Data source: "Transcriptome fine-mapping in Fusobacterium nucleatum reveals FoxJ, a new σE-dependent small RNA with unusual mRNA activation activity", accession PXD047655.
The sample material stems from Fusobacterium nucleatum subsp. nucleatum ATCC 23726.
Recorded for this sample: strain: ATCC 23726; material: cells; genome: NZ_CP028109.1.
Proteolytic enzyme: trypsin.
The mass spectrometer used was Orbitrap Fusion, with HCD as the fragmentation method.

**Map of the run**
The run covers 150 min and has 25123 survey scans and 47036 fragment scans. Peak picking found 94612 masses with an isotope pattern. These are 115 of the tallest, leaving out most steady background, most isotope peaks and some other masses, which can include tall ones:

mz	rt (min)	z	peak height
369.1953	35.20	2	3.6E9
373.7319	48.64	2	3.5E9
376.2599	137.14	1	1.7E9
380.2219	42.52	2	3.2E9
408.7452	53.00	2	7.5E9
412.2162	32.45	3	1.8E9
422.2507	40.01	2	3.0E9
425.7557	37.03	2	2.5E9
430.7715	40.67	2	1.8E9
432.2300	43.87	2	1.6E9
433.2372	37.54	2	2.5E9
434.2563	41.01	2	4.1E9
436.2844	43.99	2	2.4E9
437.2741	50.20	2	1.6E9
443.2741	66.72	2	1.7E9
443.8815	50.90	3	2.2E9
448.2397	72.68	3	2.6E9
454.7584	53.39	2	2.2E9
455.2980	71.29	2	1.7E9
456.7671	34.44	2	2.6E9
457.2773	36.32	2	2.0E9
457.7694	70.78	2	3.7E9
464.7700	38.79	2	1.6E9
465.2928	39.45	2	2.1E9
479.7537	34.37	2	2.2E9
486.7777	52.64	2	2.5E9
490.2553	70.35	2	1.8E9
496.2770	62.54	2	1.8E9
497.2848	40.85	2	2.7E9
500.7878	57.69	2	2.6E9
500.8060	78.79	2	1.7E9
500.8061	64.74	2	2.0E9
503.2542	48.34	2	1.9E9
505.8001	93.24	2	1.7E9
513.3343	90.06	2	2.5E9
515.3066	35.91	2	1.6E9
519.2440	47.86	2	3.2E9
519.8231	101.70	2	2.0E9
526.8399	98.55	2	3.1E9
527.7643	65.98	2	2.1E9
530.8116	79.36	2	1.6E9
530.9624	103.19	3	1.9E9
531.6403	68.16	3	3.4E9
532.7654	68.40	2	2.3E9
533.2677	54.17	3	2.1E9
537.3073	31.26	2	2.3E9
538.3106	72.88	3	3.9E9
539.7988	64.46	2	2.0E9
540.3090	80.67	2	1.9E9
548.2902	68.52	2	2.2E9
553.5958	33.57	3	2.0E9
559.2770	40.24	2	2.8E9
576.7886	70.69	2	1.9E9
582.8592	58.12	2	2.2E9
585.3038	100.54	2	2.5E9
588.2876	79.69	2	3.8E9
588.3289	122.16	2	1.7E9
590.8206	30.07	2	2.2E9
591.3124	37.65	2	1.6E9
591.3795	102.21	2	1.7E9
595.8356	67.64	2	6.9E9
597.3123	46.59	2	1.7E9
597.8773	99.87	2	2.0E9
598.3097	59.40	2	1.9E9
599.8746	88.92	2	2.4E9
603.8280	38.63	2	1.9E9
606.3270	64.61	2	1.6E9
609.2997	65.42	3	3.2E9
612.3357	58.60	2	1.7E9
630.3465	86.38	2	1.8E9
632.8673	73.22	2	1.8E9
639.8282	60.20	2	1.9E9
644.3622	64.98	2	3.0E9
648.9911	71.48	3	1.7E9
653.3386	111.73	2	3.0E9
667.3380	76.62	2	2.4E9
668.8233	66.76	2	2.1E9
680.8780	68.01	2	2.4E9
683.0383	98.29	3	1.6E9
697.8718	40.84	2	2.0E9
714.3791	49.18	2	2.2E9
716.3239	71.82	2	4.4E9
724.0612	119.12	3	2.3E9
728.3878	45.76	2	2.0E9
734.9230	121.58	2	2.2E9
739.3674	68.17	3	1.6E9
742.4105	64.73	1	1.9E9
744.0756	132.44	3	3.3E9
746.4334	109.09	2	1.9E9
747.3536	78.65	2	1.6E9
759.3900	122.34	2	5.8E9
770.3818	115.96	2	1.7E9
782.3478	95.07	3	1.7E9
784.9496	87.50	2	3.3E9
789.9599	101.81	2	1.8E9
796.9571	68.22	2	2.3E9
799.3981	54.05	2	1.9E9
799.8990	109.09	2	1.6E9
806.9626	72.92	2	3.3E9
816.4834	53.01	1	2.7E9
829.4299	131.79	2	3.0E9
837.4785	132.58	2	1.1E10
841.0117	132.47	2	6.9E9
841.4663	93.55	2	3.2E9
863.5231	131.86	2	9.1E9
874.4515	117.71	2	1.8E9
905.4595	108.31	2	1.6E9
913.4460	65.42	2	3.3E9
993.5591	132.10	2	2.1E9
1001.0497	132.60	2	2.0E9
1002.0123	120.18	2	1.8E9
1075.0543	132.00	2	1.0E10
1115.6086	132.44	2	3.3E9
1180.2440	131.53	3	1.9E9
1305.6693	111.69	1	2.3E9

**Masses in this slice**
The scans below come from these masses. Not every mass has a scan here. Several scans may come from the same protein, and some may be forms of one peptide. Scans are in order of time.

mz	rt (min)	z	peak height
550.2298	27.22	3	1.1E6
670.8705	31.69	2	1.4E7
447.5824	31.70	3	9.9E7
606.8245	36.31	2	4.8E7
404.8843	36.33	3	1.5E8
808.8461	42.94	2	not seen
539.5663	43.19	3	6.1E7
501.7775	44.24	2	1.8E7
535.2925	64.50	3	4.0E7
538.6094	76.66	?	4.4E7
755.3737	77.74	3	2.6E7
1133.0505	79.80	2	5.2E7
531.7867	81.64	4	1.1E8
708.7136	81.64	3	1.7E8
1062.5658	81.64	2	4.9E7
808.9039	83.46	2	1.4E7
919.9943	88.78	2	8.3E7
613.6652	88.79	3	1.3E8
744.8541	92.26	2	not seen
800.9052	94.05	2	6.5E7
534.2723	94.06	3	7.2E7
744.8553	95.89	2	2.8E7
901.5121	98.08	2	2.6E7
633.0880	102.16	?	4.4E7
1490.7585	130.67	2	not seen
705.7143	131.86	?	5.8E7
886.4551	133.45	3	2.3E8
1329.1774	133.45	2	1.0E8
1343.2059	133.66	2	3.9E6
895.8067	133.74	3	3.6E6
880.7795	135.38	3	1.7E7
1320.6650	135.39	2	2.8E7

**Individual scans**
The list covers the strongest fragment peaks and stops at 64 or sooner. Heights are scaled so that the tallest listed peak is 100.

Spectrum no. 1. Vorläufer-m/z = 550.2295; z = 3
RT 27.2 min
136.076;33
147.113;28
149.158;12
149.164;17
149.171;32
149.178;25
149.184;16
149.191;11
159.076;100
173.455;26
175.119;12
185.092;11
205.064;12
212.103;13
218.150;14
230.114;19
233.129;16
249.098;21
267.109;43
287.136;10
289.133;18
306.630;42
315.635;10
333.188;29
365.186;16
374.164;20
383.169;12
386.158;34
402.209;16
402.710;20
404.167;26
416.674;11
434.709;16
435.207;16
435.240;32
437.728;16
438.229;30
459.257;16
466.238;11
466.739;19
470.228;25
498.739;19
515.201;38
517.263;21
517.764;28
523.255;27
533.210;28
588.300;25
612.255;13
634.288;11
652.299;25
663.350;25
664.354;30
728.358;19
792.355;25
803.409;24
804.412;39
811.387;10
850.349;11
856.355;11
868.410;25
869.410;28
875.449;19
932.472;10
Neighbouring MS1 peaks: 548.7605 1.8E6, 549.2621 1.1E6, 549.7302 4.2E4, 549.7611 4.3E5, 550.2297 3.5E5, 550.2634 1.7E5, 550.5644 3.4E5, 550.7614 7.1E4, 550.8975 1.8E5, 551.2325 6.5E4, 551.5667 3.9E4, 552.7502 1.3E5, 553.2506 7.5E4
Interpreted peaks: 136.08 [imm Y], 147.11 [y1], 218.15 [y2], 249.10 [b2-H2O], 267.11 [b2], 306.63 [b5-H2O++], 315.64 [b5++], 365.19 [y3], 386.16 [b3-H2O], 404.17 [b3], 416.67 [b7-H2O++], 459.26 [y5-CH4SO], 515.20 [b4-H2O], 523.26 [y5], 533.21 [b4], 588.30 [y6-CH4SO], 612.26 [b5-H2O], 634.29 [y6-H2O], 652.30 [y6], 792.36 [y8-CH4SO], 850.35 [b7], 856.36 [y8]
Possible identities: {"EHHEPYGM[+15.9949]ESAM[+15.9949]AK": "99%"}
Protein: Rubredoxin (bcd, D5RDA0)
Likely also present: TGAGM[+15.9949]LDC[+57.0215]KK [z=2] - 159.08 [b2], 230.11 [b3], 287.14 [b4], 435.24 [y3], 663.35 [y5]

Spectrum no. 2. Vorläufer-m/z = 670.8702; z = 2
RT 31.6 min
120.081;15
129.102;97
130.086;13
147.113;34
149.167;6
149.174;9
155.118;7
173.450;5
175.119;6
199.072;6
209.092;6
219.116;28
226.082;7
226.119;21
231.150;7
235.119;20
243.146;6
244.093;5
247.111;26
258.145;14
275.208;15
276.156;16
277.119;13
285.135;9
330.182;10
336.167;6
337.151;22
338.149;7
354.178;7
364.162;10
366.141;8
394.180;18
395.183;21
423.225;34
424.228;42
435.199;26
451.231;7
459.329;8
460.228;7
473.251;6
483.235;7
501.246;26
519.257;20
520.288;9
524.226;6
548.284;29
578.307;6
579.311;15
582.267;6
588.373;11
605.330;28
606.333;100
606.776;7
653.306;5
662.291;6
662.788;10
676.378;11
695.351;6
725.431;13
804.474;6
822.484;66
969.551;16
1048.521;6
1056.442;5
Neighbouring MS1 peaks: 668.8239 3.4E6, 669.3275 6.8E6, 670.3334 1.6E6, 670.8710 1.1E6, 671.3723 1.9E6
Interpreted peaks: 120.08 [imm F], 129.10 [y1-H2O], 130.09 [y1-NH3], 147.11 [y1], 226.08 [b2-H2O], 244.09 [b2], 275.21 [y2], 338.15 [internal-HEA], 354.18 [b3-H2O], 364.16 [internal-PHE], 435.20 [internal-PHEA], 451.23 [internal-HEAI], 459.33 [y4], 501.25 [b4-H2O], 519.26 [b4], 548.28 [internal-PHEAI], 588.37 [y5], 676.38 [internal-PHEAIK], 725.43 [y6], 804.47 [y7-H2O], 822.48 [y7], 969.55 [y8], 1048.52 [b9-H2O]
Possible identities: {"ENKFPHEAIKK": "99%"}
Protein: Rubredoxin (bcd, D5RDA0)

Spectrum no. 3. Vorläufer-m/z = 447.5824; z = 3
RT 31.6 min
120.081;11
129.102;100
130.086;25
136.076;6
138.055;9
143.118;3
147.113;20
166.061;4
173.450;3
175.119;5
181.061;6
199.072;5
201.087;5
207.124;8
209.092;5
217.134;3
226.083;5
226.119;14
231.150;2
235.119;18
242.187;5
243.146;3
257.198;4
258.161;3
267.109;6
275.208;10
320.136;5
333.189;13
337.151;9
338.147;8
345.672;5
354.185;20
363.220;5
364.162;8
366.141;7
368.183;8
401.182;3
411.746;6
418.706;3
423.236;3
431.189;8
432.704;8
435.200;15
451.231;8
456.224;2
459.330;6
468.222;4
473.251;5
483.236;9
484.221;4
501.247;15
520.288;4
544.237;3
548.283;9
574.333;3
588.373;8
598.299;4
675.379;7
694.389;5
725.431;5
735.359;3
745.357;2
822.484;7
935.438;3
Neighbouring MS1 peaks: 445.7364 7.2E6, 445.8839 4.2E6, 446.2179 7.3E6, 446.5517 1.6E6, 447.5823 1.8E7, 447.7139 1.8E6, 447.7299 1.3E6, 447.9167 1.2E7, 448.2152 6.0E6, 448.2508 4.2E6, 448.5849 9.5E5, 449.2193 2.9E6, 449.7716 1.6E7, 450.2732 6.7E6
Same neutral mass as scan 2, at another charge and at about the same time. The peaks in common include that scan's y1, y2, y4, y5, y6 and y7.
Interpreted peaks: 120.08 [imm F], 129.10 [y1-H2O], 130.09 [y1-NH3], 147.11 [y1], 226.08 [b2-H2O], 257.20 [y2-H2O], 275.21 [y2], 320.14 [internal-HEA-H2O], 338.15 [internal-HEA], 363.22 [y6++], 364.16 [internal-PHE], 368.18 [b6-H2O++], 411.75 [y7++], 432.70 [b7-H2O++], 435.20 [internal-PHEA], 451.23 [internal-HEAI], 459.33 [y4], 468.22 [b8-H2O++], 501.25 [b4-H2O], 548.28 [internal-PHEAI], 588.37 [y5], 598.30 [b5-H2O], 725.43 [y6], 735.36 [b6-H2O], 822.48 [y7], 935.44 [b8-H2O]
Possible identities: {"ENKFPHEAIKK": "99%"}
Protein: Rubredoxin (bcd, D5RDA0)

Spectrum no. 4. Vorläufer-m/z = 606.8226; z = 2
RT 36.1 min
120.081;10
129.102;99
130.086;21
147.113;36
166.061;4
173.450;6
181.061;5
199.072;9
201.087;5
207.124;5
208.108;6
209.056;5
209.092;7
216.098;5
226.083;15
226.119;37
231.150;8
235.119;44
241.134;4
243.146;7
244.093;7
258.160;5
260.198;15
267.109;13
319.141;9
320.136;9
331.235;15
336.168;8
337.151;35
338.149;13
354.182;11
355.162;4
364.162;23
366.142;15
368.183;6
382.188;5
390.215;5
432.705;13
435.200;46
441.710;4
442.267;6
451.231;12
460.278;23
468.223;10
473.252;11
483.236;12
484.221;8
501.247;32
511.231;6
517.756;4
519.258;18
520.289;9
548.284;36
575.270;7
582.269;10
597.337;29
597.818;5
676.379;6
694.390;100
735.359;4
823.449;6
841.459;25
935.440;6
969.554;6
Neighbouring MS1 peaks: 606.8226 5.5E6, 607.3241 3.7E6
Compared with scan 3, the neutral mass is about 128.09 Da lighter. The peaks in common include that scan's y1. Moved by the same mass: that scan's y4 to 331.24 (y3 here), y5 to 460.28 (y4 here), y6 to 597.34 (y5 here), y7 to 694.39 (y6 here).
Interpreted peaks: 120.08 [imm F], 129.10 [y1-H2O], 130.09 [y1-NH3], 147.11 [y1], 201.09 [internal-EA], 207.12 [internal-PH-CO], 216.10 [a2], 226.08 [b2-H2O], 235.12 [internal-PH], 243.15 [internal-NK], 244.09 [b2], 260.20 [y2], 267.11 [internal-HE], 320.14 [internal-HEA-H2O], 331.24 [y3], 338.15 [internal-HEA], 354.18 [b3-H2O], 355.16 [b3-NH3], 364.16 [internal-PHE], 368.18 [b6-H2O++], 382.19 [internal-FPH], 390.22 [internal-NKF], 432.71 [b7-H2O++], 435.20 [internal-PHEA], 441.71 [b7++], 442.27 [y4-H2O], 451.23 [internal-HEAI], 460.28 [y4], 468.22 [b8-H2O++], 501.25 [b4-H2O], 511.23 [internal-FPHE], 519.26 [b4], 548.28 [internal-PHEAI], 597.34 [y5], 597.82 [precursor-H2O++], 676.38 [y6-H2O], 694.39 [y6], 735.36 [b6-H2O], 823.45 [y7-H2O], 841.46 [y7], 935.44 [b8-H2O], 969.55 [y8]
Possible identities: {"ENKFPHEAIK": "99%"}
Protein: Rubredoxin (bcd, D5RDA0)

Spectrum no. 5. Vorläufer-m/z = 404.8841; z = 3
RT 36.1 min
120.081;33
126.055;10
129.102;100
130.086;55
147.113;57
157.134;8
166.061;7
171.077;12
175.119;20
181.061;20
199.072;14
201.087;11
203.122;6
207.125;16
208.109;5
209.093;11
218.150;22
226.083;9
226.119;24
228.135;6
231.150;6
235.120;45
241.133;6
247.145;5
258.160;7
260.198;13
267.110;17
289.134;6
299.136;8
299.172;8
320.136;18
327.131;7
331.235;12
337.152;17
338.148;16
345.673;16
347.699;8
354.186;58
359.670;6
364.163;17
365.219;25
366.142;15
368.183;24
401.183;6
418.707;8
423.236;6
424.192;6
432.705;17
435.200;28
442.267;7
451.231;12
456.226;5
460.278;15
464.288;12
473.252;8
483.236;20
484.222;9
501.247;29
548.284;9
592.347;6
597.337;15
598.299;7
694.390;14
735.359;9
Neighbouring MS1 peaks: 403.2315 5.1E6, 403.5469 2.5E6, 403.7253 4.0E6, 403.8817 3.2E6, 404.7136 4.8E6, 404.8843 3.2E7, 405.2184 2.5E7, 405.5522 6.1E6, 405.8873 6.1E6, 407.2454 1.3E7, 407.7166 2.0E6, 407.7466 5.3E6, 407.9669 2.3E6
The same neutral mass as scan 4, at another charge and at about the same time. Recurring here: that scan's y1, y2, y3, y4, y5 and y6.
Interpreted peaks: 120.08 [imm F], 129.10 [y1-H2O], 130.09 [y1-NH3], 147.11 [y1], 226.08 [b2-H2O], 260.20 [y2], 299.17 [y5++], 320.14 [internal-HEA-H2O], 331.24 [y3], 338.15 [internal-HEA], 347.70 [y6++], 364.16 [internal-PHE], 368.18 [b6-H2O++], 432.71 [b7-H2O++], 435.20 [internal-PHEA], 442.27 [y4-H2O], 451.23 [internal-HEAI], 460.28 [y4], 501.25 [b4-H2O], 548.28 [internal-PHEAI], 597.34 [y5], 598.30 [b5-H2O], 694.39 [y6], 735.36 [b6-H2O]
Possible identities: {"ENKFPHEAIK": "99%"}
Protein: Rubredoxin (bcd, D5RDA0)

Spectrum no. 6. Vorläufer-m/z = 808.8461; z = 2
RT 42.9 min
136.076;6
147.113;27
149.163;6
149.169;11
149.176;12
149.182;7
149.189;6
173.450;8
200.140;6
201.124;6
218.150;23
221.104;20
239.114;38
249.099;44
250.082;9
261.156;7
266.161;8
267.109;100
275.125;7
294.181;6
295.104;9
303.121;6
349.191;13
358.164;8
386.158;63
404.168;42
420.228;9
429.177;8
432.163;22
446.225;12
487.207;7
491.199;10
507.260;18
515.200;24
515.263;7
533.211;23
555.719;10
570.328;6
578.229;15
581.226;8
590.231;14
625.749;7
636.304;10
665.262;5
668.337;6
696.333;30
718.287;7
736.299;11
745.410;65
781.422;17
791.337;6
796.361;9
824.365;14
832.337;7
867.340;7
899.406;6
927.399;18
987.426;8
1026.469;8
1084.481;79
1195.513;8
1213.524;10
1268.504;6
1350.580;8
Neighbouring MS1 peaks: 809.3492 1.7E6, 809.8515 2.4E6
Compared with scan 1, the neutral mass is about 31.99 Da lighter. Shared peaks include scan 1's b2, b3, b4, y1 and y2. Shifted by that mass: scan 1's y8 to 824.37.
Interpreted peaks: 136.08 [imm Y], 147.11 [y1], 200.14 [y2-H2O], 201.12 [y2-NH3], 218.15 [y2], 239.11 [a2], 249.10 [b2-H2O], 267.11 [b2], 275.13 [internal-HH], 349.19 [y3], 386.16 [b3-H2O], 404.17 [b3], 420.23 [y4], 491.20 [b8++], 507.26 [y5], 515.20 [b4-H2O], 533.21 [b4], 555.72 [b9++], 578.23 [internal-PYGME], 590.23 [b10-H2O++], 625.75 [b11-H2O++], 636.30 [y6], 665.26 [internal-PYGMES], 824.37 [y8], 832.34 [b7-H2O], 987.43 [y9], 1084.48 [y10], 1195.51 [y11-H2O], 1213.52 [y11], 1268.50 [b11], 1350.58 [y12]
Possible identities: {"EHHEPYGMESAMAK": "99%"}
Protein: Rubredoxin (bcd, D5RDA0)

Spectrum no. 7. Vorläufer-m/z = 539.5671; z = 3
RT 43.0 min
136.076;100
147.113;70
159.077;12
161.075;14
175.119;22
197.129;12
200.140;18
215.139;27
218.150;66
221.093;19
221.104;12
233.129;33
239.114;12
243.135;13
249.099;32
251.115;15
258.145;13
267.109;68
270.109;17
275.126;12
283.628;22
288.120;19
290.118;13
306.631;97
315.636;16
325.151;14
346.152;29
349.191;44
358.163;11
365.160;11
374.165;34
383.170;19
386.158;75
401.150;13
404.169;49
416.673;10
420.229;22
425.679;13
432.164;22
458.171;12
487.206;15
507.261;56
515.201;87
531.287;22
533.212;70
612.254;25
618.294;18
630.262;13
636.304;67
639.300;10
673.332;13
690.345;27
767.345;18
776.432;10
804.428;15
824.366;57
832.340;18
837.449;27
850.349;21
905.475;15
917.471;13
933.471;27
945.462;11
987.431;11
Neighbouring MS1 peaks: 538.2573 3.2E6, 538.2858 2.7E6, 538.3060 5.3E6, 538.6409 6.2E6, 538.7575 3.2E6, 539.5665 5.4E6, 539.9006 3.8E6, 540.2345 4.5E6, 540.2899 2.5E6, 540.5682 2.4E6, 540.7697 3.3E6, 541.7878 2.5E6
Same neutral mass as scan 6, at another charge and at about the same time. The peaks in common include that scan's y1, y2, y3, y4, y5, y6, y8 and y9.
Interpreted peaks: 136.08 [imm Y], 147.11 [y1], 159.08 [internal-SA], 200.14 [y2-H2O], 218.15 [y2], 221.09 [internal-YG], 239.11 [a2], 249.10 [b2-H2O], 267.11 [b2], 270.11 [internal-ESA-H2O], 275.13 [internal-HH], 288.12 [internal-ESA], 290.12 [internal-SAM], 306.63 [b5-H2O++], 315.64 [b5++], 349.19 [y3], 386.16 [b3-H2O], 404.17 [b3], 416.67 [b7-H2O++], 420.23 [y4], 425.68 [b7++], 507.26 [y5], 515.20 [b4-H2O], 533.21 [b4], 612.25 [b5-H2O], 618.29 [y6-H2O], 630.26 [b5], 636.30 [y6], 767.35 [y7], 824.37 [y8], 832.34 [b7-H2O], 850.35 [b7], 987.43 [y9]
Possible identities: {"EHHEPYGMESAMAK": "99%"}
Protein: Rubredoxin (bcd, D5RDA0)

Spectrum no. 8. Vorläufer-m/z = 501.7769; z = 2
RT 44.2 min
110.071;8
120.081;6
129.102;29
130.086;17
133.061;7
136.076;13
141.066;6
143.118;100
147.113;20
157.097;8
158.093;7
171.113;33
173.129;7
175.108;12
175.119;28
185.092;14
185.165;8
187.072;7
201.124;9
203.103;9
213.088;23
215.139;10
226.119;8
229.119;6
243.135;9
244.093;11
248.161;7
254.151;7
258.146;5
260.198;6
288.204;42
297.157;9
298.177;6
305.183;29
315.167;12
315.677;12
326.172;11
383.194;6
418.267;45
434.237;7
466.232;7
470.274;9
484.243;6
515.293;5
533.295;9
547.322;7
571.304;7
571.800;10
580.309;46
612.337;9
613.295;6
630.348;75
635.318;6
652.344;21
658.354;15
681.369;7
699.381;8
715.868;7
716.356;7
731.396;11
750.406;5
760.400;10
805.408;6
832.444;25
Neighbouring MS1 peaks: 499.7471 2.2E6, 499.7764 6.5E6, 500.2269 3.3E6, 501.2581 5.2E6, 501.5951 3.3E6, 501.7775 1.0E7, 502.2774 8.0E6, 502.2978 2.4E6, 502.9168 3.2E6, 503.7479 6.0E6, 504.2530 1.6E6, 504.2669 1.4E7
Interpreted peaks: 129.10 [y1-H2O], 130.09 [y1-NH3], 143.12 [a2], 147.11 [y1], 171.11 [b2], 173.13 [internal-VT-CO], 175.11 [internal-TT-CO], 185.09 [internal-PD-CO], 201.12 [internal-VT], 203.10 [internal-TT], 213.09 [internal-PD], 229.12 [internal-DI], 248.16 [y2], 254.15 [b3-H2O], 258.15 [y5-H2O++], 305.18 [y3], 315.68 [y6++], 326.17 [internal-PDI], 383.19 [internal-PDIG], 418.27 [y4], 484.24 [internal-PDIGT], 533.30 [y5], 612.34 [y6-H2O], 630.35 [y6], 731.40 [y7], 832.44 [y8]
Possible identities: {"AVTTPDIGTK": "99%"}
Protein: Rubredoxin (bcd, D5RDA0)

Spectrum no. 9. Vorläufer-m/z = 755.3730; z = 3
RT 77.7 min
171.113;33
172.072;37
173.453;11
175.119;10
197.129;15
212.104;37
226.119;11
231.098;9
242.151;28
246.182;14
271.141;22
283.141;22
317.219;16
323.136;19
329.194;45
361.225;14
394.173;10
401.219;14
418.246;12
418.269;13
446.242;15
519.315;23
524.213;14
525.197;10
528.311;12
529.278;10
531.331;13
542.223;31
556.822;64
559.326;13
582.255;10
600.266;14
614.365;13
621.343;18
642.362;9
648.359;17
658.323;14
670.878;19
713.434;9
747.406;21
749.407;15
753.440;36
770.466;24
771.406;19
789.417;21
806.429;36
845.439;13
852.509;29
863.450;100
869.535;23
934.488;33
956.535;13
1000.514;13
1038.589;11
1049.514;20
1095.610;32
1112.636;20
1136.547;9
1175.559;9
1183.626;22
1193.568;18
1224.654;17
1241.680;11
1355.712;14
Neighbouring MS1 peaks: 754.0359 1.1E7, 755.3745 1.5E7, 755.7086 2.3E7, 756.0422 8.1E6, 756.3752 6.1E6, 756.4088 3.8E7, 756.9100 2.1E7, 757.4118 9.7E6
Interpreted peaks: 171.11 [b2], 242.15 [b3], 246.18 [y2], 283.14 [internal-PNA], 317.22 [y3], 418.25 [a5], 418.27 [y4], 446.24 [b5], 519.32 [y5], 531.33 [a6], 542.22 [internal-PNAGSD], 559.33 [b6], 642.36 [b7-H2O], 648.36 [y6], 749.41 [y7], 771.41 [b8-H2O], 789.42 [b8], 806.43 [y8], 845.44 [y9-H2O], 863.45 [y9], 934.49 [y10], 1000.51 [b10], 1049.51 [y11], 1136.55 [y12], 1175.56 [y13-H2O], 1193.57 [y13]
Possible identities: {"LGAFGLTEPNAGSDAGGTETTAVK": "99%"}
Protein: Rubredoxin (bcd, D5RDA0)

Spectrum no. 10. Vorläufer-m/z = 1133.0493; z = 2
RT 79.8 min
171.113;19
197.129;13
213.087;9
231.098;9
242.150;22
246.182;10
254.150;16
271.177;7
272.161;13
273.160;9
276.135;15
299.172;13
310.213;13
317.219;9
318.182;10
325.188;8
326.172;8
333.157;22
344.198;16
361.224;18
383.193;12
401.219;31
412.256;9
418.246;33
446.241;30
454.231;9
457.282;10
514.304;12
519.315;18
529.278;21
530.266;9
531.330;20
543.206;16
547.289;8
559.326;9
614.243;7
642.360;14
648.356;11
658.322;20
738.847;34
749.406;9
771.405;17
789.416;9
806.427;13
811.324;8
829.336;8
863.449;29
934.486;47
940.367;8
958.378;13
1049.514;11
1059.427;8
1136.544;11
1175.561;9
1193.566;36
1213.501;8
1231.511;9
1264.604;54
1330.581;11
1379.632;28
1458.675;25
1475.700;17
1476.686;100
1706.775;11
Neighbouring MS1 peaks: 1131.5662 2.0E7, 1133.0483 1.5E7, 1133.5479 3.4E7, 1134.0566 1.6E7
Relative to scan 9, the neutral mass is about 0.99 Da heavier. The peaks in common include scan 9's y6, y7, y8, y9, y10, y11, y12 and y13.
Interpreted peaks: 171.11 [b2], 213.09 [internal-PN[+0.9840]], 231.10 [internal-TE], 242.15 [b3], 246.18 [y2], 254.15 [internal-GLT-H2O], 272.16 [internal-GLT], 276.14 [internal-GAF], 317.22 [y3], 318.18 [internal-FGL], 333.16 [internal-GAFG], 418.25 [a5], 446.24 [b5], 519.32 [y5], 531.33 [a6], 543.21 [internal-PN[+0.9840]AGSD], 559.33 [b6], 642.36 [b7-H2O], 648.36 [y6], 738.85 [y16++], 749.41 [y7], 771.41 [b8-H2O], 789.42 [b8], 806.43 [y8], 863.45 [y9], 934.49 [y10], 1049.51 [y11], 1136.54 [y12], 1175.56 [y13-H2O], 1193.57 [y13], 1264.60 [y14], 1379.63 [y15], 1458.68 [y16-H2O], 1476.69 [y16], 1706.78 [y18]
Possible identities: {"LGAFGLTEPN[+0.9840]AGSDAGGTETTAVK": "99%"}
Protein: Rubredoxin (bcd, D5RDA0)

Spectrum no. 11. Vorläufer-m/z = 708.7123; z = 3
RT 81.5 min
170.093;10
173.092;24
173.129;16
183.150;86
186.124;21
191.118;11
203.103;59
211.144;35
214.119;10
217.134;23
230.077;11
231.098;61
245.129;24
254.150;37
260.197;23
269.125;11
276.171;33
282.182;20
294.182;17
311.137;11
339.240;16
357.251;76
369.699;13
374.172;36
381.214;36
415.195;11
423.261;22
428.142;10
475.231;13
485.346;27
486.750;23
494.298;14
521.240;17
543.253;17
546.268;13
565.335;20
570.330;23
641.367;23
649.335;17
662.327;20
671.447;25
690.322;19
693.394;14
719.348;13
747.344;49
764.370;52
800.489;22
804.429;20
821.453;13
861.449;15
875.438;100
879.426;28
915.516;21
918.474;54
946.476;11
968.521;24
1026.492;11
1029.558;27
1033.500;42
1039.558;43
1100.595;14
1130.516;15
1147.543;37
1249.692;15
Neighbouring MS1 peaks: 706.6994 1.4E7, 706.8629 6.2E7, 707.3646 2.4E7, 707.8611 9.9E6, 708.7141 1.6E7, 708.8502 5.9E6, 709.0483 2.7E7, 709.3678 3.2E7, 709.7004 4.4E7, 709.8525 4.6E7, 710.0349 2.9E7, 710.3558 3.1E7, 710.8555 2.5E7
Interpreted peaks: 269.13 [b2-NH3], 276.17 [y2-H2O], 282.18 [internal-PIA], 294.18 [y2], 339.24 [internal-KPI], 374.17 [b6++], 381.21 [y3], 415.20 [b3], 475.23 [internal-AFQQ], 486.75 [b8++], 494.30 [y4], 543.25 [b4], 565.34 [y5], 662.33 [a5], 690.32 [b5], 693.39 [y6], 719.35 [a6], 747.34 [b6], 804.43 [y7-NH3], 821.45 [y7], 875.44 [b7], 968.52 [y8], 1039.56 [y9], 1249.69 [y11]
Possible identities: {"EREQFGKPIAFQQAISFK": "99%"}
Protein: Rubredoxin (bcd, D5RDA0)

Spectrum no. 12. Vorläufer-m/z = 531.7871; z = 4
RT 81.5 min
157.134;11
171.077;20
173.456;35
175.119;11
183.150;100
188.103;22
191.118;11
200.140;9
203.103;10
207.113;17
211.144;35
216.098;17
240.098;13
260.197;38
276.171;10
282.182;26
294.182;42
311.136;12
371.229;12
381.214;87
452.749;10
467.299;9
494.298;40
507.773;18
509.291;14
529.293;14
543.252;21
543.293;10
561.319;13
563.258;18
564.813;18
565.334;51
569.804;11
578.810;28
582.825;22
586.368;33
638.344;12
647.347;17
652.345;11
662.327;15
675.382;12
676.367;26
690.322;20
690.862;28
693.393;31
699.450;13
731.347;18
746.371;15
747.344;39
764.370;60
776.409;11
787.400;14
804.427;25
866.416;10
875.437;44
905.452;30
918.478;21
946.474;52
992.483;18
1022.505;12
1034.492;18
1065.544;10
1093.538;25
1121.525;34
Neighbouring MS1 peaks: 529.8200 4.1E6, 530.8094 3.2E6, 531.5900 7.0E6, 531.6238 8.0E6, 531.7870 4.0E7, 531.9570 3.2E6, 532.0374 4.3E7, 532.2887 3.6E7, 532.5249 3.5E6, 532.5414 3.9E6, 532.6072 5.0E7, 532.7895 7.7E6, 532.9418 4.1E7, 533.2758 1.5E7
The same neutral mass as scan 11, in a different charge state and at about the same time. The peaks in common include scan 11's b5, b6, b7, y2, y3, y4, y5 and y6.
Interpreted peaks: 276.17 [y2-H2O], 282.18 [internal-PIA], 294.18 [y2], 381.21 [y3], 494.30 [y4], 543.25 [b4], 543.29 [b9++], 565.33 [y5], 569.80 [b10-H2O++], 578.81 [b10++], 652.35 [b11++], 662.33 [a5], 675.38 [y6-H2O], 676.37 [y6-NH3], 690.32 [b5], 693.39 [y6], 747.34 [b6], 804.43 [y7-NH3], 875.44 [b7]
Possible identities: {"EREQFGKPIAFQQAISFK": "99%"}
Protein: Rubredoxin (bcd, D5RDA0)

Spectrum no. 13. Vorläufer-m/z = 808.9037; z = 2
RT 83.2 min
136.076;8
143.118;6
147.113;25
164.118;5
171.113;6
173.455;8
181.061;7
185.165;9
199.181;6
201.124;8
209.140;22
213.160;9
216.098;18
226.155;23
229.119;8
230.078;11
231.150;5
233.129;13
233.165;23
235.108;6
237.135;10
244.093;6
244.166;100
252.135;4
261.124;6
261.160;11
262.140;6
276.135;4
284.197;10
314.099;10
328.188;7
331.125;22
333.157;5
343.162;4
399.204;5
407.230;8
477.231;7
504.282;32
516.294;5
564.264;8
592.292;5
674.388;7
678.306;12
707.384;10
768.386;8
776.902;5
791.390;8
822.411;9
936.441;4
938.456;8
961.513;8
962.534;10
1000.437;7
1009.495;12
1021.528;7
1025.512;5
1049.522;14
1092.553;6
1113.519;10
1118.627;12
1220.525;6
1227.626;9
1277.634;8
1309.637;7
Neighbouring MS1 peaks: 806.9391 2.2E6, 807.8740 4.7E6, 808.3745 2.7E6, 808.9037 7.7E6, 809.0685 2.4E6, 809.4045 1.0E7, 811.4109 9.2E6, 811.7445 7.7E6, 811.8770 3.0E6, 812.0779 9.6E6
Interpreted peaks: 136.08 [imm Y], 147.11 [y1], 226.16 [y2-H2O], 244.17 [y2], 333.16 [internal-FGQ], 407.23 [y3], 504.28 [y4], 592.29 [b5], 674.39 [y6], 776.90 [precursor-CH4SO++], 936.44 [b9-CH4SO], 961.51 [y9-CH4SO], 1000.44 [b9], 1025.51 [y9], 1049.52 [b10-CH4SO], 1092.55 [y10-CH4SO], 1113.52 [b10], 1277.63 [y12-CH4SO], 1309.64 [b12-CH4SO]
Possible identities: {"KFGQMGFM[+15.9949]GLPYPK": "98%"}
Protein: Rubredoxin (bcd, D5RDA0)

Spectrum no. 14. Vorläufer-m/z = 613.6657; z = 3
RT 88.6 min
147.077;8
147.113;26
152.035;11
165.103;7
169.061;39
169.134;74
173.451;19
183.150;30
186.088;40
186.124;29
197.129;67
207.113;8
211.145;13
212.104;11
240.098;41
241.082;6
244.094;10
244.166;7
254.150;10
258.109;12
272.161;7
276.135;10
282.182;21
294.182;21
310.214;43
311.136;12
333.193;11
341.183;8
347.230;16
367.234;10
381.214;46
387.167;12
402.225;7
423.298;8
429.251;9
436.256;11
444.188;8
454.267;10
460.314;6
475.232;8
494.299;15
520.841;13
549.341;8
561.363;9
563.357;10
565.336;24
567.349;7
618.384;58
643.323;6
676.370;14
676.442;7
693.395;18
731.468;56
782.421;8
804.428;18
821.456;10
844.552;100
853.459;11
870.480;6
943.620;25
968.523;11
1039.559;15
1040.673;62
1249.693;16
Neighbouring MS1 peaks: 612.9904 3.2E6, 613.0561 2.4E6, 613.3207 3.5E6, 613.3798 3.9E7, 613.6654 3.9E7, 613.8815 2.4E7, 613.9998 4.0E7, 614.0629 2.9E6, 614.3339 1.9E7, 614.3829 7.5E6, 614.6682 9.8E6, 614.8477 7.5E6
Compared with scan 11, this peptide measures about 285.14 Da lighter. Shared peaks include that scan's y3, y4, y5, y6, y7, y8, y9 and y11. Shifted by that mass: that scan's b4 to 258.11 (b2 here).
Interpreted peaks: 147.11 [y1], 240.10 [b2-H2O], 241.08 [b2-NH3], 254.15 [internal-AIS-H2O], 258.11 [b2], 272.16 [internal-AIS], 282.18 [internal-PIA], 294.18 [y2], 333.19 [internal-FGK], 381.21 [y3], 387.17 [b3-H2O], 402.23 [y7-H2O++], 429.25 [internal-PIAF], 444.19 [b4-H2O], 475.23 [internal-AFQQ], 494.30 [y4], 565.34 [y5], 676.37 [y6-NH3], 693.40 [y6], 782.42 [b7-H2O], 804.43 [y7-NH3], 821.46 [y7], 853.46 [b8-H2O], 968.52 [y8], 1039.56 [y9], 1249.69 [y11]
Possible identities: {"EQFGKPIAFQQAISFK": "99%"}
Protein: Rubredoxin (bcd, D5RDA0)

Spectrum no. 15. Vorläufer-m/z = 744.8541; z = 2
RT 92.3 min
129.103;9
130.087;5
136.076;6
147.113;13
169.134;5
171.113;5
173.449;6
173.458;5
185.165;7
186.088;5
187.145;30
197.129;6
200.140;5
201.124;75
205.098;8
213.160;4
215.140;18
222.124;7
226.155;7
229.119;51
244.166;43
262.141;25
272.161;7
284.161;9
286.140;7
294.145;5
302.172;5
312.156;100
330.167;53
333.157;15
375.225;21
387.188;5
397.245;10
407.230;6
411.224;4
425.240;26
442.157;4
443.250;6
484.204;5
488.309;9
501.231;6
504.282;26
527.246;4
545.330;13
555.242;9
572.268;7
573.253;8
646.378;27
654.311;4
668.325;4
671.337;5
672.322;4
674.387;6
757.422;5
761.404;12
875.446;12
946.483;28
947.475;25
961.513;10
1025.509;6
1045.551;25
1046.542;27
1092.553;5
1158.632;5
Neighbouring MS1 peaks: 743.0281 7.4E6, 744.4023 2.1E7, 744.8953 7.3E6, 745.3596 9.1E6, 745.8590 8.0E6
Relative to scan 13, this peptide measures about 128.10 Da lighter. Recurring here: scan 13's y1, y2, y3, y4, y6 and y9.
Interpreted peaks: 129.10 [y1-H2O], 130.09 [y1-NH3], 136.08 [imm Y], 147.11 [y1], 205.10 [b2], 226.16 [y2-H2O], 244.17 [y2], 333.16 [b3], 407.23 [y3], 504.28 [y4], 674.39 [y6], 757.42 [y7-CH4SO], 961.51 [y9-CH4SO], 1025.51 [y9], 1092.55 [y10-CH4SO]
Possible identities: {"FGQMGFM[+15.9949]GLPYPK": "85%", "another sequence or form": "15%"}
Protein: Rubredoxin (bcd, D5RDA0)
Likely also present: DLTIVANDTGLIDK [z=2] - 229.12 [b2], 262.14 [y2], 330.17 [b3], 375.23 [y3], 443.25 [b4], 488.31 [y4], 545.33 [y5], 646.38 [y6], 761.40 [y7], 875.45 [y8], 946.48 [y9], 1045.55 [y10], 1158.63 [y11]

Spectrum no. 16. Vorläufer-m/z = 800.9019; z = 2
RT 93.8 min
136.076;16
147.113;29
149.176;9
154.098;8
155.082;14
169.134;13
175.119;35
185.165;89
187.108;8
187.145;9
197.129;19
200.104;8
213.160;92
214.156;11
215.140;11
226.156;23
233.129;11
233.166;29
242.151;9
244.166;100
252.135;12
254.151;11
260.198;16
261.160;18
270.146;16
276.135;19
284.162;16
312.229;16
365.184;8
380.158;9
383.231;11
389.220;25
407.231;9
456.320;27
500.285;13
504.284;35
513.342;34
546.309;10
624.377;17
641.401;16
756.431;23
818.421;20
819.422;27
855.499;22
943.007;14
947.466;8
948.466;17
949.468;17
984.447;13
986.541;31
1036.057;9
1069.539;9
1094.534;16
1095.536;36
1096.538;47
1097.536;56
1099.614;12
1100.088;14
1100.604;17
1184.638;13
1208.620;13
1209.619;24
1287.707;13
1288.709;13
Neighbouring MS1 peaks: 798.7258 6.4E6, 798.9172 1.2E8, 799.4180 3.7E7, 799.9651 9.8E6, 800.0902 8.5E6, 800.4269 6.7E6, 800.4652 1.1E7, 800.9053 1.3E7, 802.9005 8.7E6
Against scan 13, the neutral mass is about 16.00 Da lighter. Recurring here: that scan's y1, y2, y3 and y4. Shifted by that mass: scan 13's b9 to 984.45, b10 to 1097.54.
Interpreted peaks: 136.08 [imm Y], 147.11 [y1], 226.16 [y2-H2O], 244.17 [y2], 389.22 [y3-H2O], 407.23 [y3], 504.28 [y4], 984.45 [b9], 1069.54 [a10], 1097.54 [b10]
Possible identities: {"KFGQMGFMGLPYPK": "90%"}
Protein: Rubredoxin (bcd, D5RDA0)

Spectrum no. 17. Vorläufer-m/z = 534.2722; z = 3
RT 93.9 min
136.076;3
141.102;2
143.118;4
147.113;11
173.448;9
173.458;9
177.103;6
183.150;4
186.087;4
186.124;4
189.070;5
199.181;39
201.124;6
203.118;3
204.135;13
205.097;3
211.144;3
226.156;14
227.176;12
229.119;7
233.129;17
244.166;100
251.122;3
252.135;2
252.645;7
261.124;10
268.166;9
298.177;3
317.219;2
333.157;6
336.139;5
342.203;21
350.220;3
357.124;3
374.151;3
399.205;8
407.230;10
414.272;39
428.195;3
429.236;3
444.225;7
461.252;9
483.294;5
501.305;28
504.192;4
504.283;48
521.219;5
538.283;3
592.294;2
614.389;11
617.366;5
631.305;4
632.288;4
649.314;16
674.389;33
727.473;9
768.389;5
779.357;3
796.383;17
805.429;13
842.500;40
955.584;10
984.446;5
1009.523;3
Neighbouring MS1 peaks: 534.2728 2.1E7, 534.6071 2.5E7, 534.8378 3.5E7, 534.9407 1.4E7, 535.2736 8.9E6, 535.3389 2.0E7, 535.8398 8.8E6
The same neutral mass as scan 16, in a different charge state and at about the same time. Recurring here: scan 16's b9, y1, y2, y3 and y4.
Interpreted peaks: 136.08 [imm Y], 147.11 [y1], 177.10 [internal-FG-CO], 183.15 [internal-LP-CO], 186.09 [internal-GQ], 189.07 [internal-MG], 205.10 [internal-FG], 211.14 [internal-LP], 226.16 [y2-H2O], 233.13 [internal-PY-CO], 244.17 [y2], 252.65 [y4++], 261.12 [internal-PY], 268.17 [internal-GLP], 333.16 [internal-FGQ], 336.14 [internal-MGF], 374.15 [internal-GQMG], 399.21 [internal-MGLP], 407.23 [y3], 444.23 [b4-NH3], 461.25 [b4], 504.28 [y4], 592.29 [b5], 617.37 [y5], 631.31 [b6-H2O], 632.29 [b6-NH3], 649.31 [b6], 674.39 [y6], 768.39 [a7], 779.36 [b7-NH3], 796.38 [b7], 805.43 [y7], 984.45 [b9], 1009.52 [y9]
Possible identities: {"KFGQMGFMGLPYPK": "99%"}
Protein: Rubredoxin (bcd, D5RDA0)
Likely also present: ILDLISPIGK [z=2] - 204.14 [y2], 227.18 [b2], 317.22 [y3], 342.20 [b3], 414.27 [y4], 501.31 [y5], 614.39 [y6], 727.47 [y7], 842.50 [y8], 955.58 [y9]

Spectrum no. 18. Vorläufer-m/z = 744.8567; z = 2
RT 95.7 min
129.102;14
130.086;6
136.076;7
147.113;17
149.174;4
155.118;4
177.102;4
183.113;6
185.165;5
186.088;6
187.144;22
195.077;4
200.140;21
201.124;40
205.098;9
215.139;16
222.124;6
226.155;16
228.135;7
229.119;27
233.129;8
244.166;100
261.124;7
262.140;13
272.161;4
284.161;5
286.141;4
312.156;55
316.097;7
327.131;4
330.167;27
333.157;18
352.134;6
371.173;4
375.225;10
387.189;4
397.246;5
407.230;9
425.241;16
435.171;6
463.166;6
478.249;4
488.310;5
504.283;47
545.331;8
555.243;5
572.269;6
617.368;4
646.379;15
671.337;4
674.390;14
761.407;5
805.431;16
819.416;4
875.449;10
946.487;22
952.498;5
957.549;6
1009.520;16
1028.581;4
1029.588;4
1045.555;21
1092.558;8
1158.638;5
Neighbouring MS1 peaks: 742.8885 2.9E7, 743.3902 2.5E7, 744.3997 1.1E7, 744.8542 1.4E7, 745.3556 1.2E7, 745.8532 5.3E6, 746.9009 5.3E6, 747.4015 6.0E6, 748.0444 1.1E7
Same precursor as scan 15, but 3 min later. A modification may sit on another residue here, which would move the fragments between the two sites. Recurring here: scan 15's b2, b3, y1, y2, y3, y4 and y6.
Interpreted peaks: 129.10 [y1-H2O], 130.09 [y1-NH3], 136.08 [imm Y], 147.11 [y1], 177.10 [a2], 205.10 [b2], 226.16 [y2-H2O], 244.17 [y2], 333.16 [b3], 352.13 [internal-M[+15.9949]GF], 407.23 [y3], 463.17 [b4-NH3], 504.28 [y4], 617.37 [y5], 674.39 [y6], 805.43 [y7], 952.50 [y8], 1009.52 [y9], 1092.56 [y10-CH4SO]
Possible identities: {"FGQM[+15.9949]GFMGLPYPK": "99%"}
Protein: Rubredoxin (bcd, D5RDA0)

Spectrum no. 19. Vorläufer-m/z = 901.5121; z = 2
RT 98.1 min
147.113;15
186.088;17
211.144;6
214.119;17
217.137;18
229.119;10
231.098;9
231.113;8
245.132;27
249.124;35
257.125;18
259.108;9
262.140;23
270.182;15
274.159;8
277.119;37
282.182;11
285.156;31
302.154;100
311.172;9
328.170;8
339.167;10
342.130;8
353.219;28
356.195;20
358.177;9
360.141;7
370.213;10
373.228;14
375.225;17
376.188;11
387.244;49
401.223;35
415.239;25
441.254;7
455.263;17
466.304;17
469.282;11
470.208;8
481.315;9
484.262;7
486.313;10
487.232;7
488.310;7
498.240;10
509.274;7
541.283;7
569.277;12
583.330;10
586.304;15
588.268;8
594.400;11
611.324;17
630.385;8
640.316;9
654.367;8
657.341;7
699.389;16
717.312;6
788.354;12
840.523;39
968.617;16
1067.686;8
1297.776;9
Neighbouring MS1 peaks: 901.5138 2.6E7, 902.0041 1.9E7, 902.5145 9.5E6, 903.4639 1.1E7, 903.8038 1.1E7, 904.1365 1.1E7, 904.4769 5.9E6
Interpreted peaks: 147.11 [y1], 249.12 [a2], 259.11 [b2-H2O], 262.14 [y2], 277.12 [b2], 282.18 [internal-PIA], 342.13 [internal-ETE-H2O], 353.22 [internal-PIAA], 358.18 [b3-H2O], 360.14 [internal-ETE], 375.23 [y3], 376.19 [b3], 466.30 [internal-PIAAI], 488.31 [y4], 588.27 [b5-H2O], 630.39 [y6], 717.31 [b6-H2O], 840.52 [y8], 968.62 [y9], 1067.69 [y10], 1297.78 [y12]
Possible identities: {"EFVETEVKPIAAILDK": "90%"}
Protein: Rubredoxin (bcd, D5RDA0)

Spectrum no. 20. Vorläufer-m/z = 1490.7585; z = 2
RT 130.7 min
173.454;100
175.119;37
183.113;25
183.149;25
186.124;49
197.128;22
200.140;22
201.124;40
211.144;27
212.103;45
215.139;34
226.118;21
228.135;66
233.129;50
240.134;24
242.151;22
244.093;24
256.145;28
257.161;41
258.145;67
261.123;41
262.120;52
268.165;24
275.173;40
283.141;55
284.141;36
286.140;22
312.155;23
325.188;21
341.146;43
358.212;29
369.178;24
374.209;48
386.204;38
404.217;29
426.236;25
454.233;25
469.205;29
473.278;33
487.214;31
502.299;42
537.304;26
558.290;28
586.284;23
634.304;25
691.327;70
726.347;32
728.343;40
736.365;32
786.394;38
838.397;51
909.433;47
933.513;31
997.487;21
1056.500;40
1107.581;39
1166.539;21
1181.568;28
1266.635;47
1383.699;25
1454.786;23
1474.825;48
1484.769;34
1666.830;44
Interpreted peaks: 257.16 [y2-H2O], 258.15 [y2-NH3], 275.17 [y2], 358.21 [internal-PIF], 374.21 [internal-YPI], 386.20 [y3-H2O], 404.22 [y3], 469.21 [b6-H2O], 487.21 [b6], 558.29 [a7], 586.28 [b7], 634.30 [y5], 691.33 [y6], 838.40 [y7], 909.43 [y8], 1056.50 [y9], 1107.58 [b12], 1266.64 [y11]
Possible identities: {"VDGGTGVILSAHVSLGSYPIFAFGTEEQK via the M+1 peak": "90%"}
Protein: Rubredoxin (bcd, D5RDA0)

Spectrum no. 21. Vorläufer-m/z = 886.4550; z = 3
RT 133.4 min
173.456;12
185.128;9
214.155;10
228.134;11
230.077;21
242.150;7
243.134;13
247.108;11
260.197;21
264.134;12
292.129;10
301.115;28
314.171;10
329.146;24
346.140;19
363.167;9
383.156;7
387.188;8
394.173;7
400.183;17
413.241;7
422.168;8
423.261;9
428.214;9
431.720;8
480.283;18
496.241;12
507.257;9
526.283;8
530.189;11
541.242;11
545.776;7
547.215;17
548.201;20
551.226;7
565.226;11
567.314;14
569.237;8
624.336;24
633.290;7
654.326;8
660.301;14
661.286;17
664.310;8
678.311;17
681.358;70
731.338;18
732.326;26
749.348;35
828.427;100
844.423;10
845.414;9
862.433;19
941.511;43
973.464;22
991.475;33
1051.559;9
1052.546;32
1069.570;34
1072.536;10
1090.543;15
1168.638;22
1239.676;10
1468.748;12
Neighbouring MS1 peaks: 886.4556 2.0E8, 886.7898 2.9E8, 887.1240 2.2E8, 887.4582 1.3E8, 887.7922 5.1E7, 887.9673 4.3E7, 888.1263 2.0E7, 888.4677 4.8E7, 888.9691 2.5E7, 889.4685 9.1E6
Interpreted peaks: 185.13 [internal-IA], 214.16 [internal-QI-CO], 228.13 [internal-VQ], 230.08 [internal-ND], 242.15 [internal-QI], 243.13 [internal-LE], 260.20 [y2], 264.13 [a2], 292.13 [b2], 301.12 [internal-NDA], 314.17 [internal-ALE], 329.15 [internal-VND], 346.14 [b3-NH3], 363.17 [b3], 387.19 [internal-ASDI], 400.18 [internal-VNDA], 413.24 [internal-DIAL], 423.26 [y3], 428.21 [internal-VVND], 480.28 [y4], 526.28 [y10-H2O++], 547.22 [b5-H2O], 548.20 [b5-NH3], 565.23 [b5], 567.31 [y5], 624.34 [y6], 660.30 [b6-H2O], 661.29 [b6-NH3], 678.31 [b6], 681.36 [y7], 731.34 [b7-H2O], 732.33 [b7-NH3], 749.35 [b7], 828.43 [y8], 844.42 [b8-H2O], 845.41 [b8-NH3], 862.43 [b8], 941.51 [y9], 973.46 [b9-H2O], 991.48 [b9], 1051.56 [y10-H2O], 1052.55 [y10-NH3], 1069.57 [y10], 1072.54 [b10-H2O], 1090.54 [b10], 1168.64 [y11], 1239.68 [y12], 1468.75 [y14]
Possible identities: {"QYASDIALEVVNDAVQIFGGSGYLK": "99%"}
Protein: Rubredoxin (bcd, D5RDA0)

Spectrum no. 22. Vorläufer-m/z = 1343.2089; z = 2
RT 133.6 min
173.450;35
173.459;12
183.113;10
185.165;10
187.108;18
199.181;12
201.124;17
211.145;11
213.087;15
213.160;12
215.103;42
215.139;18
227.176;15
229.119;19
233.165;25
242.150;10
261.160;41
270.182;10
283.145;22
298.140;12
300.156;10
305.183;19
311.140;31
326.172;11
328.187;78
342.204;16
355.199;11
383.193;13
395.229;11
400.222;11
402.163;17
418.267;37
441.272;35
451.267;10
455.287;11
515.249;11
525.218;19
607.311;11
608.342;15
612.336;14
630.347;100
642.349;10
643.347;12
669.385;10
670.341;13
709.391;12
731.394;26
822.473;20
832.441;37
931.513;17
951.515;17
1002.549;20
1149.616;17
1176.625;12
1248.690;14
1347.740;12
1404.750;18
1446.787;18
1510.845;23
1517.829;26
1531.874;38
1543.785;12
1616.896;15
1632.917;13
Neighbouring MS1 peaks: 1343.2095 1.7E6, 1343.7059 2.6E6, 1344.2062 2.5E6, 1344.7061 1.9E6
Relative to scan 8, this peptide measures about 1682.86 Da heavier. The peaks in common include scan 8's y3, y4, y6, y7 and y8.
Interpreted peaks: 233.17 [a2], 261.16 [b2], 300.16 [internal-VAE], 305.18 [y3], 326.17 [internal-PDI], 383.19 [internal-PDIG], 400.22 [internal-ITNA], 402.16 [internal-TNAD], 418.27 [y4], 612.34 [y6-H2O], 630.35 [y6], 643.35 [b6-NH3], 731.39 [y7], 832.44 [y8], 931.51 [y9], 1002.55 [y10], 1149.62 [y11], 1248.69 [y12]
Possible identities: {"IFITNADVAETYVVFAVTTPDIGTK": "99%"}
Protein: Rubredoxin (bcd, D5RDA0)

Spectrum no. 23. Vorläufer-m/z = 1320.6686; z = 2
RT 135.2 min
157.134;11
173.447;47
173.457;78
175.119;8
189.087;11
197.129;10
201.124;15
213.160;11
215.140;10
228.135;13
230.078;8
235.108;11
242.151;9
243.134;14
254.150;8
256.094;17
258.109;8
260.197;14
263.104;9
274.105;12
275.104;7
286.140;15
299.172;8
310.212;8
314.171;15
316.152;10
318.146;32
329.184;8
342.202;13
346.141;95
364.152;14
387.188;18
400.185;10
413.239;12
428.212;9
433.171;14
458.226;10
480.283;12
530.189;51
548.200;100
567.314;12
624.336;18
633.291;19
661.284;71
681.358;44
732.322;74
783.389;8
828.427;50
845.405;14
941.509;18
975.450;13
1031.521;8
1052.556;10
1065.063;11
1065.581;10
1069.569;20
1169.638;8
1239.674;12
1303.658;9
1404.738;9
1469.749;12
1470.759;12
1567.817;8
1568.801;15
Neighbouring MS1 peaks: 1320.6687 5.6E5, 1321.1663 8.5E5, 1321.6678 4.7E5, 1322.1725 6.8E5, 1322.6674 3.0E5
Relative to scan 21, the neutral mass is about 17.02 Da lighter. Recurring here: that scan's y4, y5, y6, y7, y8, y9, y10 and y12. Shifted by that mass: scan 21's b2 to 275.10, b3 to 346.14, b5 to 548.20, b6 to 661.28, b7 to 732.32.
Interpreted peaks: 215.14 [internal-LE-CO], 228.14 [internal-VQ], 230.08 [internal-ND], 235.11 [internal-YA], 242.15 [internal-QI], 243.13 [internal-LE], 256.09 [internal-ASD-H2O], 260.20 [y2], 274.11 [internal-ASD], 275.10 [b2], 286.14 [internal-DAV], 299.17 [internal-AVQ], 314.17 [internal-ALE], 316.15 [internal-SDI], 318.15 [a3], 342.20 [internal-LEV], 346.14 [b3], 387.19 [internal-ASDI], 400.19 [internal-VNDA], 413.24 [internal-DIAL], 428.21 [internal-VVND], 433.17 [b4], 480.28 [y4], 530.19 [b5-H2O], 548.20 [b5], 567.31 [y5], 624.34 [y6], 633.29 [a6], 661.28 [b6], 681.36 [y7], 732.32 [b7], 828.43 [y8], 845.41 [b8], 941.51 [y9], 1069.57 [y10], 1239.67 [y12], 1567.82 [y15]
Possible identities: {"[-17.0265]-QYASDIALEVVNDAVQIFGGSGYLK": "99%"}
Protein: Rubredoxin (bcd, D5RDA0)

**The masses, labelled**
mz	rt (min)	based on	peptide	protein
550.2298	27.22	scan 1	EHHEPYGM[+15.9949]ESAM[+15.9949]AK	bcd
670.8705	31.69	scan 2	ENKFPHEAIKK	bcd
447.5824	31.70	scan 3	ENKFPHEAIKK	bcd
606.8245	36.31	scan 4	ENKFPHEAIK	bcd
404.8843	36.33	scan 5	ENKFPHEAIK	bcd
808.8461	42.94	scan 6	EHHEPYGMESAMAK	bcd
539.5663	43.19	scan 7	EHHEPYGMESAMAK	bcd
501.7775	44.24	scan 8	AVTTPDIGTK	bcd
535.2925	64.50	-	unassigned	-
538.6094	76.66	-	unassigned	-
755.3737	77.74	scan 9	LGAFGLTEPNAGSDAGGTETTAVK	bcd
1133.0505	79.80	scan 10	LGAFGLTEPN[+0.9840]AGSDAGGTETTAVK	bcd
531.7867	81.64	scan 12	EREQFGKPIAFQQAISFK	bcd
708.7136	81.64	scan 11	EREQFGKPIAFQQAISFK	bcd
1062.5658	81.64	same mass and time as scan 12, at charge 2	EREQFGKPIAFQQAISFK	bcd
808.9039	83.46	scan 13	KFGQMGFM[+15.9949]GLPYPK	bcd
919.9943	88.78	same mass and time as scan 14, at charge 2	EQFGKPIAFQQAISFK	bcd
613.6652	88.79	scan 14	EQFGKPIAFQQAISFK	bcd
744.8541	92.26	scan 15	FGQMGFM[+15.9949]GLPYPK	bcd
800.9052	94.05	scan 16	KFGQMGFMGLPYPK	bcd
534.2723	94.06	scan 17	KFGQMGFMGLPYPK	bcd
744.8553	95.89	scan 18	FGQM[+15.9949]GFMGLPYPK	bcd
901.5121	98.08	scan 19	EFVETEVKPIAAILDK	bcd
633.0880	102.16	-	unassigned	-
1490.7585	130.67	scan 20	VDGGTGVILSAHVSLGSYPIFAFGTEEQK via the M+1 peak	bcd
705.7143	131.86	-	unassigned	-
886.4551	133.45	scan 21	QYASDIALEVVNDAVQIFGGSGYLK	bcd
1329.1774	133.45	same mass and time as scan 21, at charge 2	QYASDIALEVVNDAVQIFGGSGYLK	bcd
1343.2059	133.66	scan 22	IFITNADVAETYVVFAVTTPDIGTK	bcd
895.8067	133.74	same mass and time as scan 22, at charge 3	IFITNADVAETYVVFAVTTPDIGTK	bcd
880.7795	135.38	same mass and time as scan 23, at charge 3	[-17.0265]-QYASDIALEVVNDAVQIFGGSGYLK	bcd
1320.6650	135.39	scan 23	[-17.0265]-QYASDIALEVVNDAVQIFGGSGYLK	bcd

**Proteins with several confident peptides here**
- Scans 1, 2, 3, 4, 5, 6, 7, 8, 9, 10, 11, 12, 13, 14, 15, 16, 17, 18, 19, 20, 21, 22 and 23: 13 peptides of Rubredoxin (bcd, D5RDA0). These scans cover residues 18-57, 79-107, 120-143, 155-179, 267-284 and 307-345 of its 636 residues.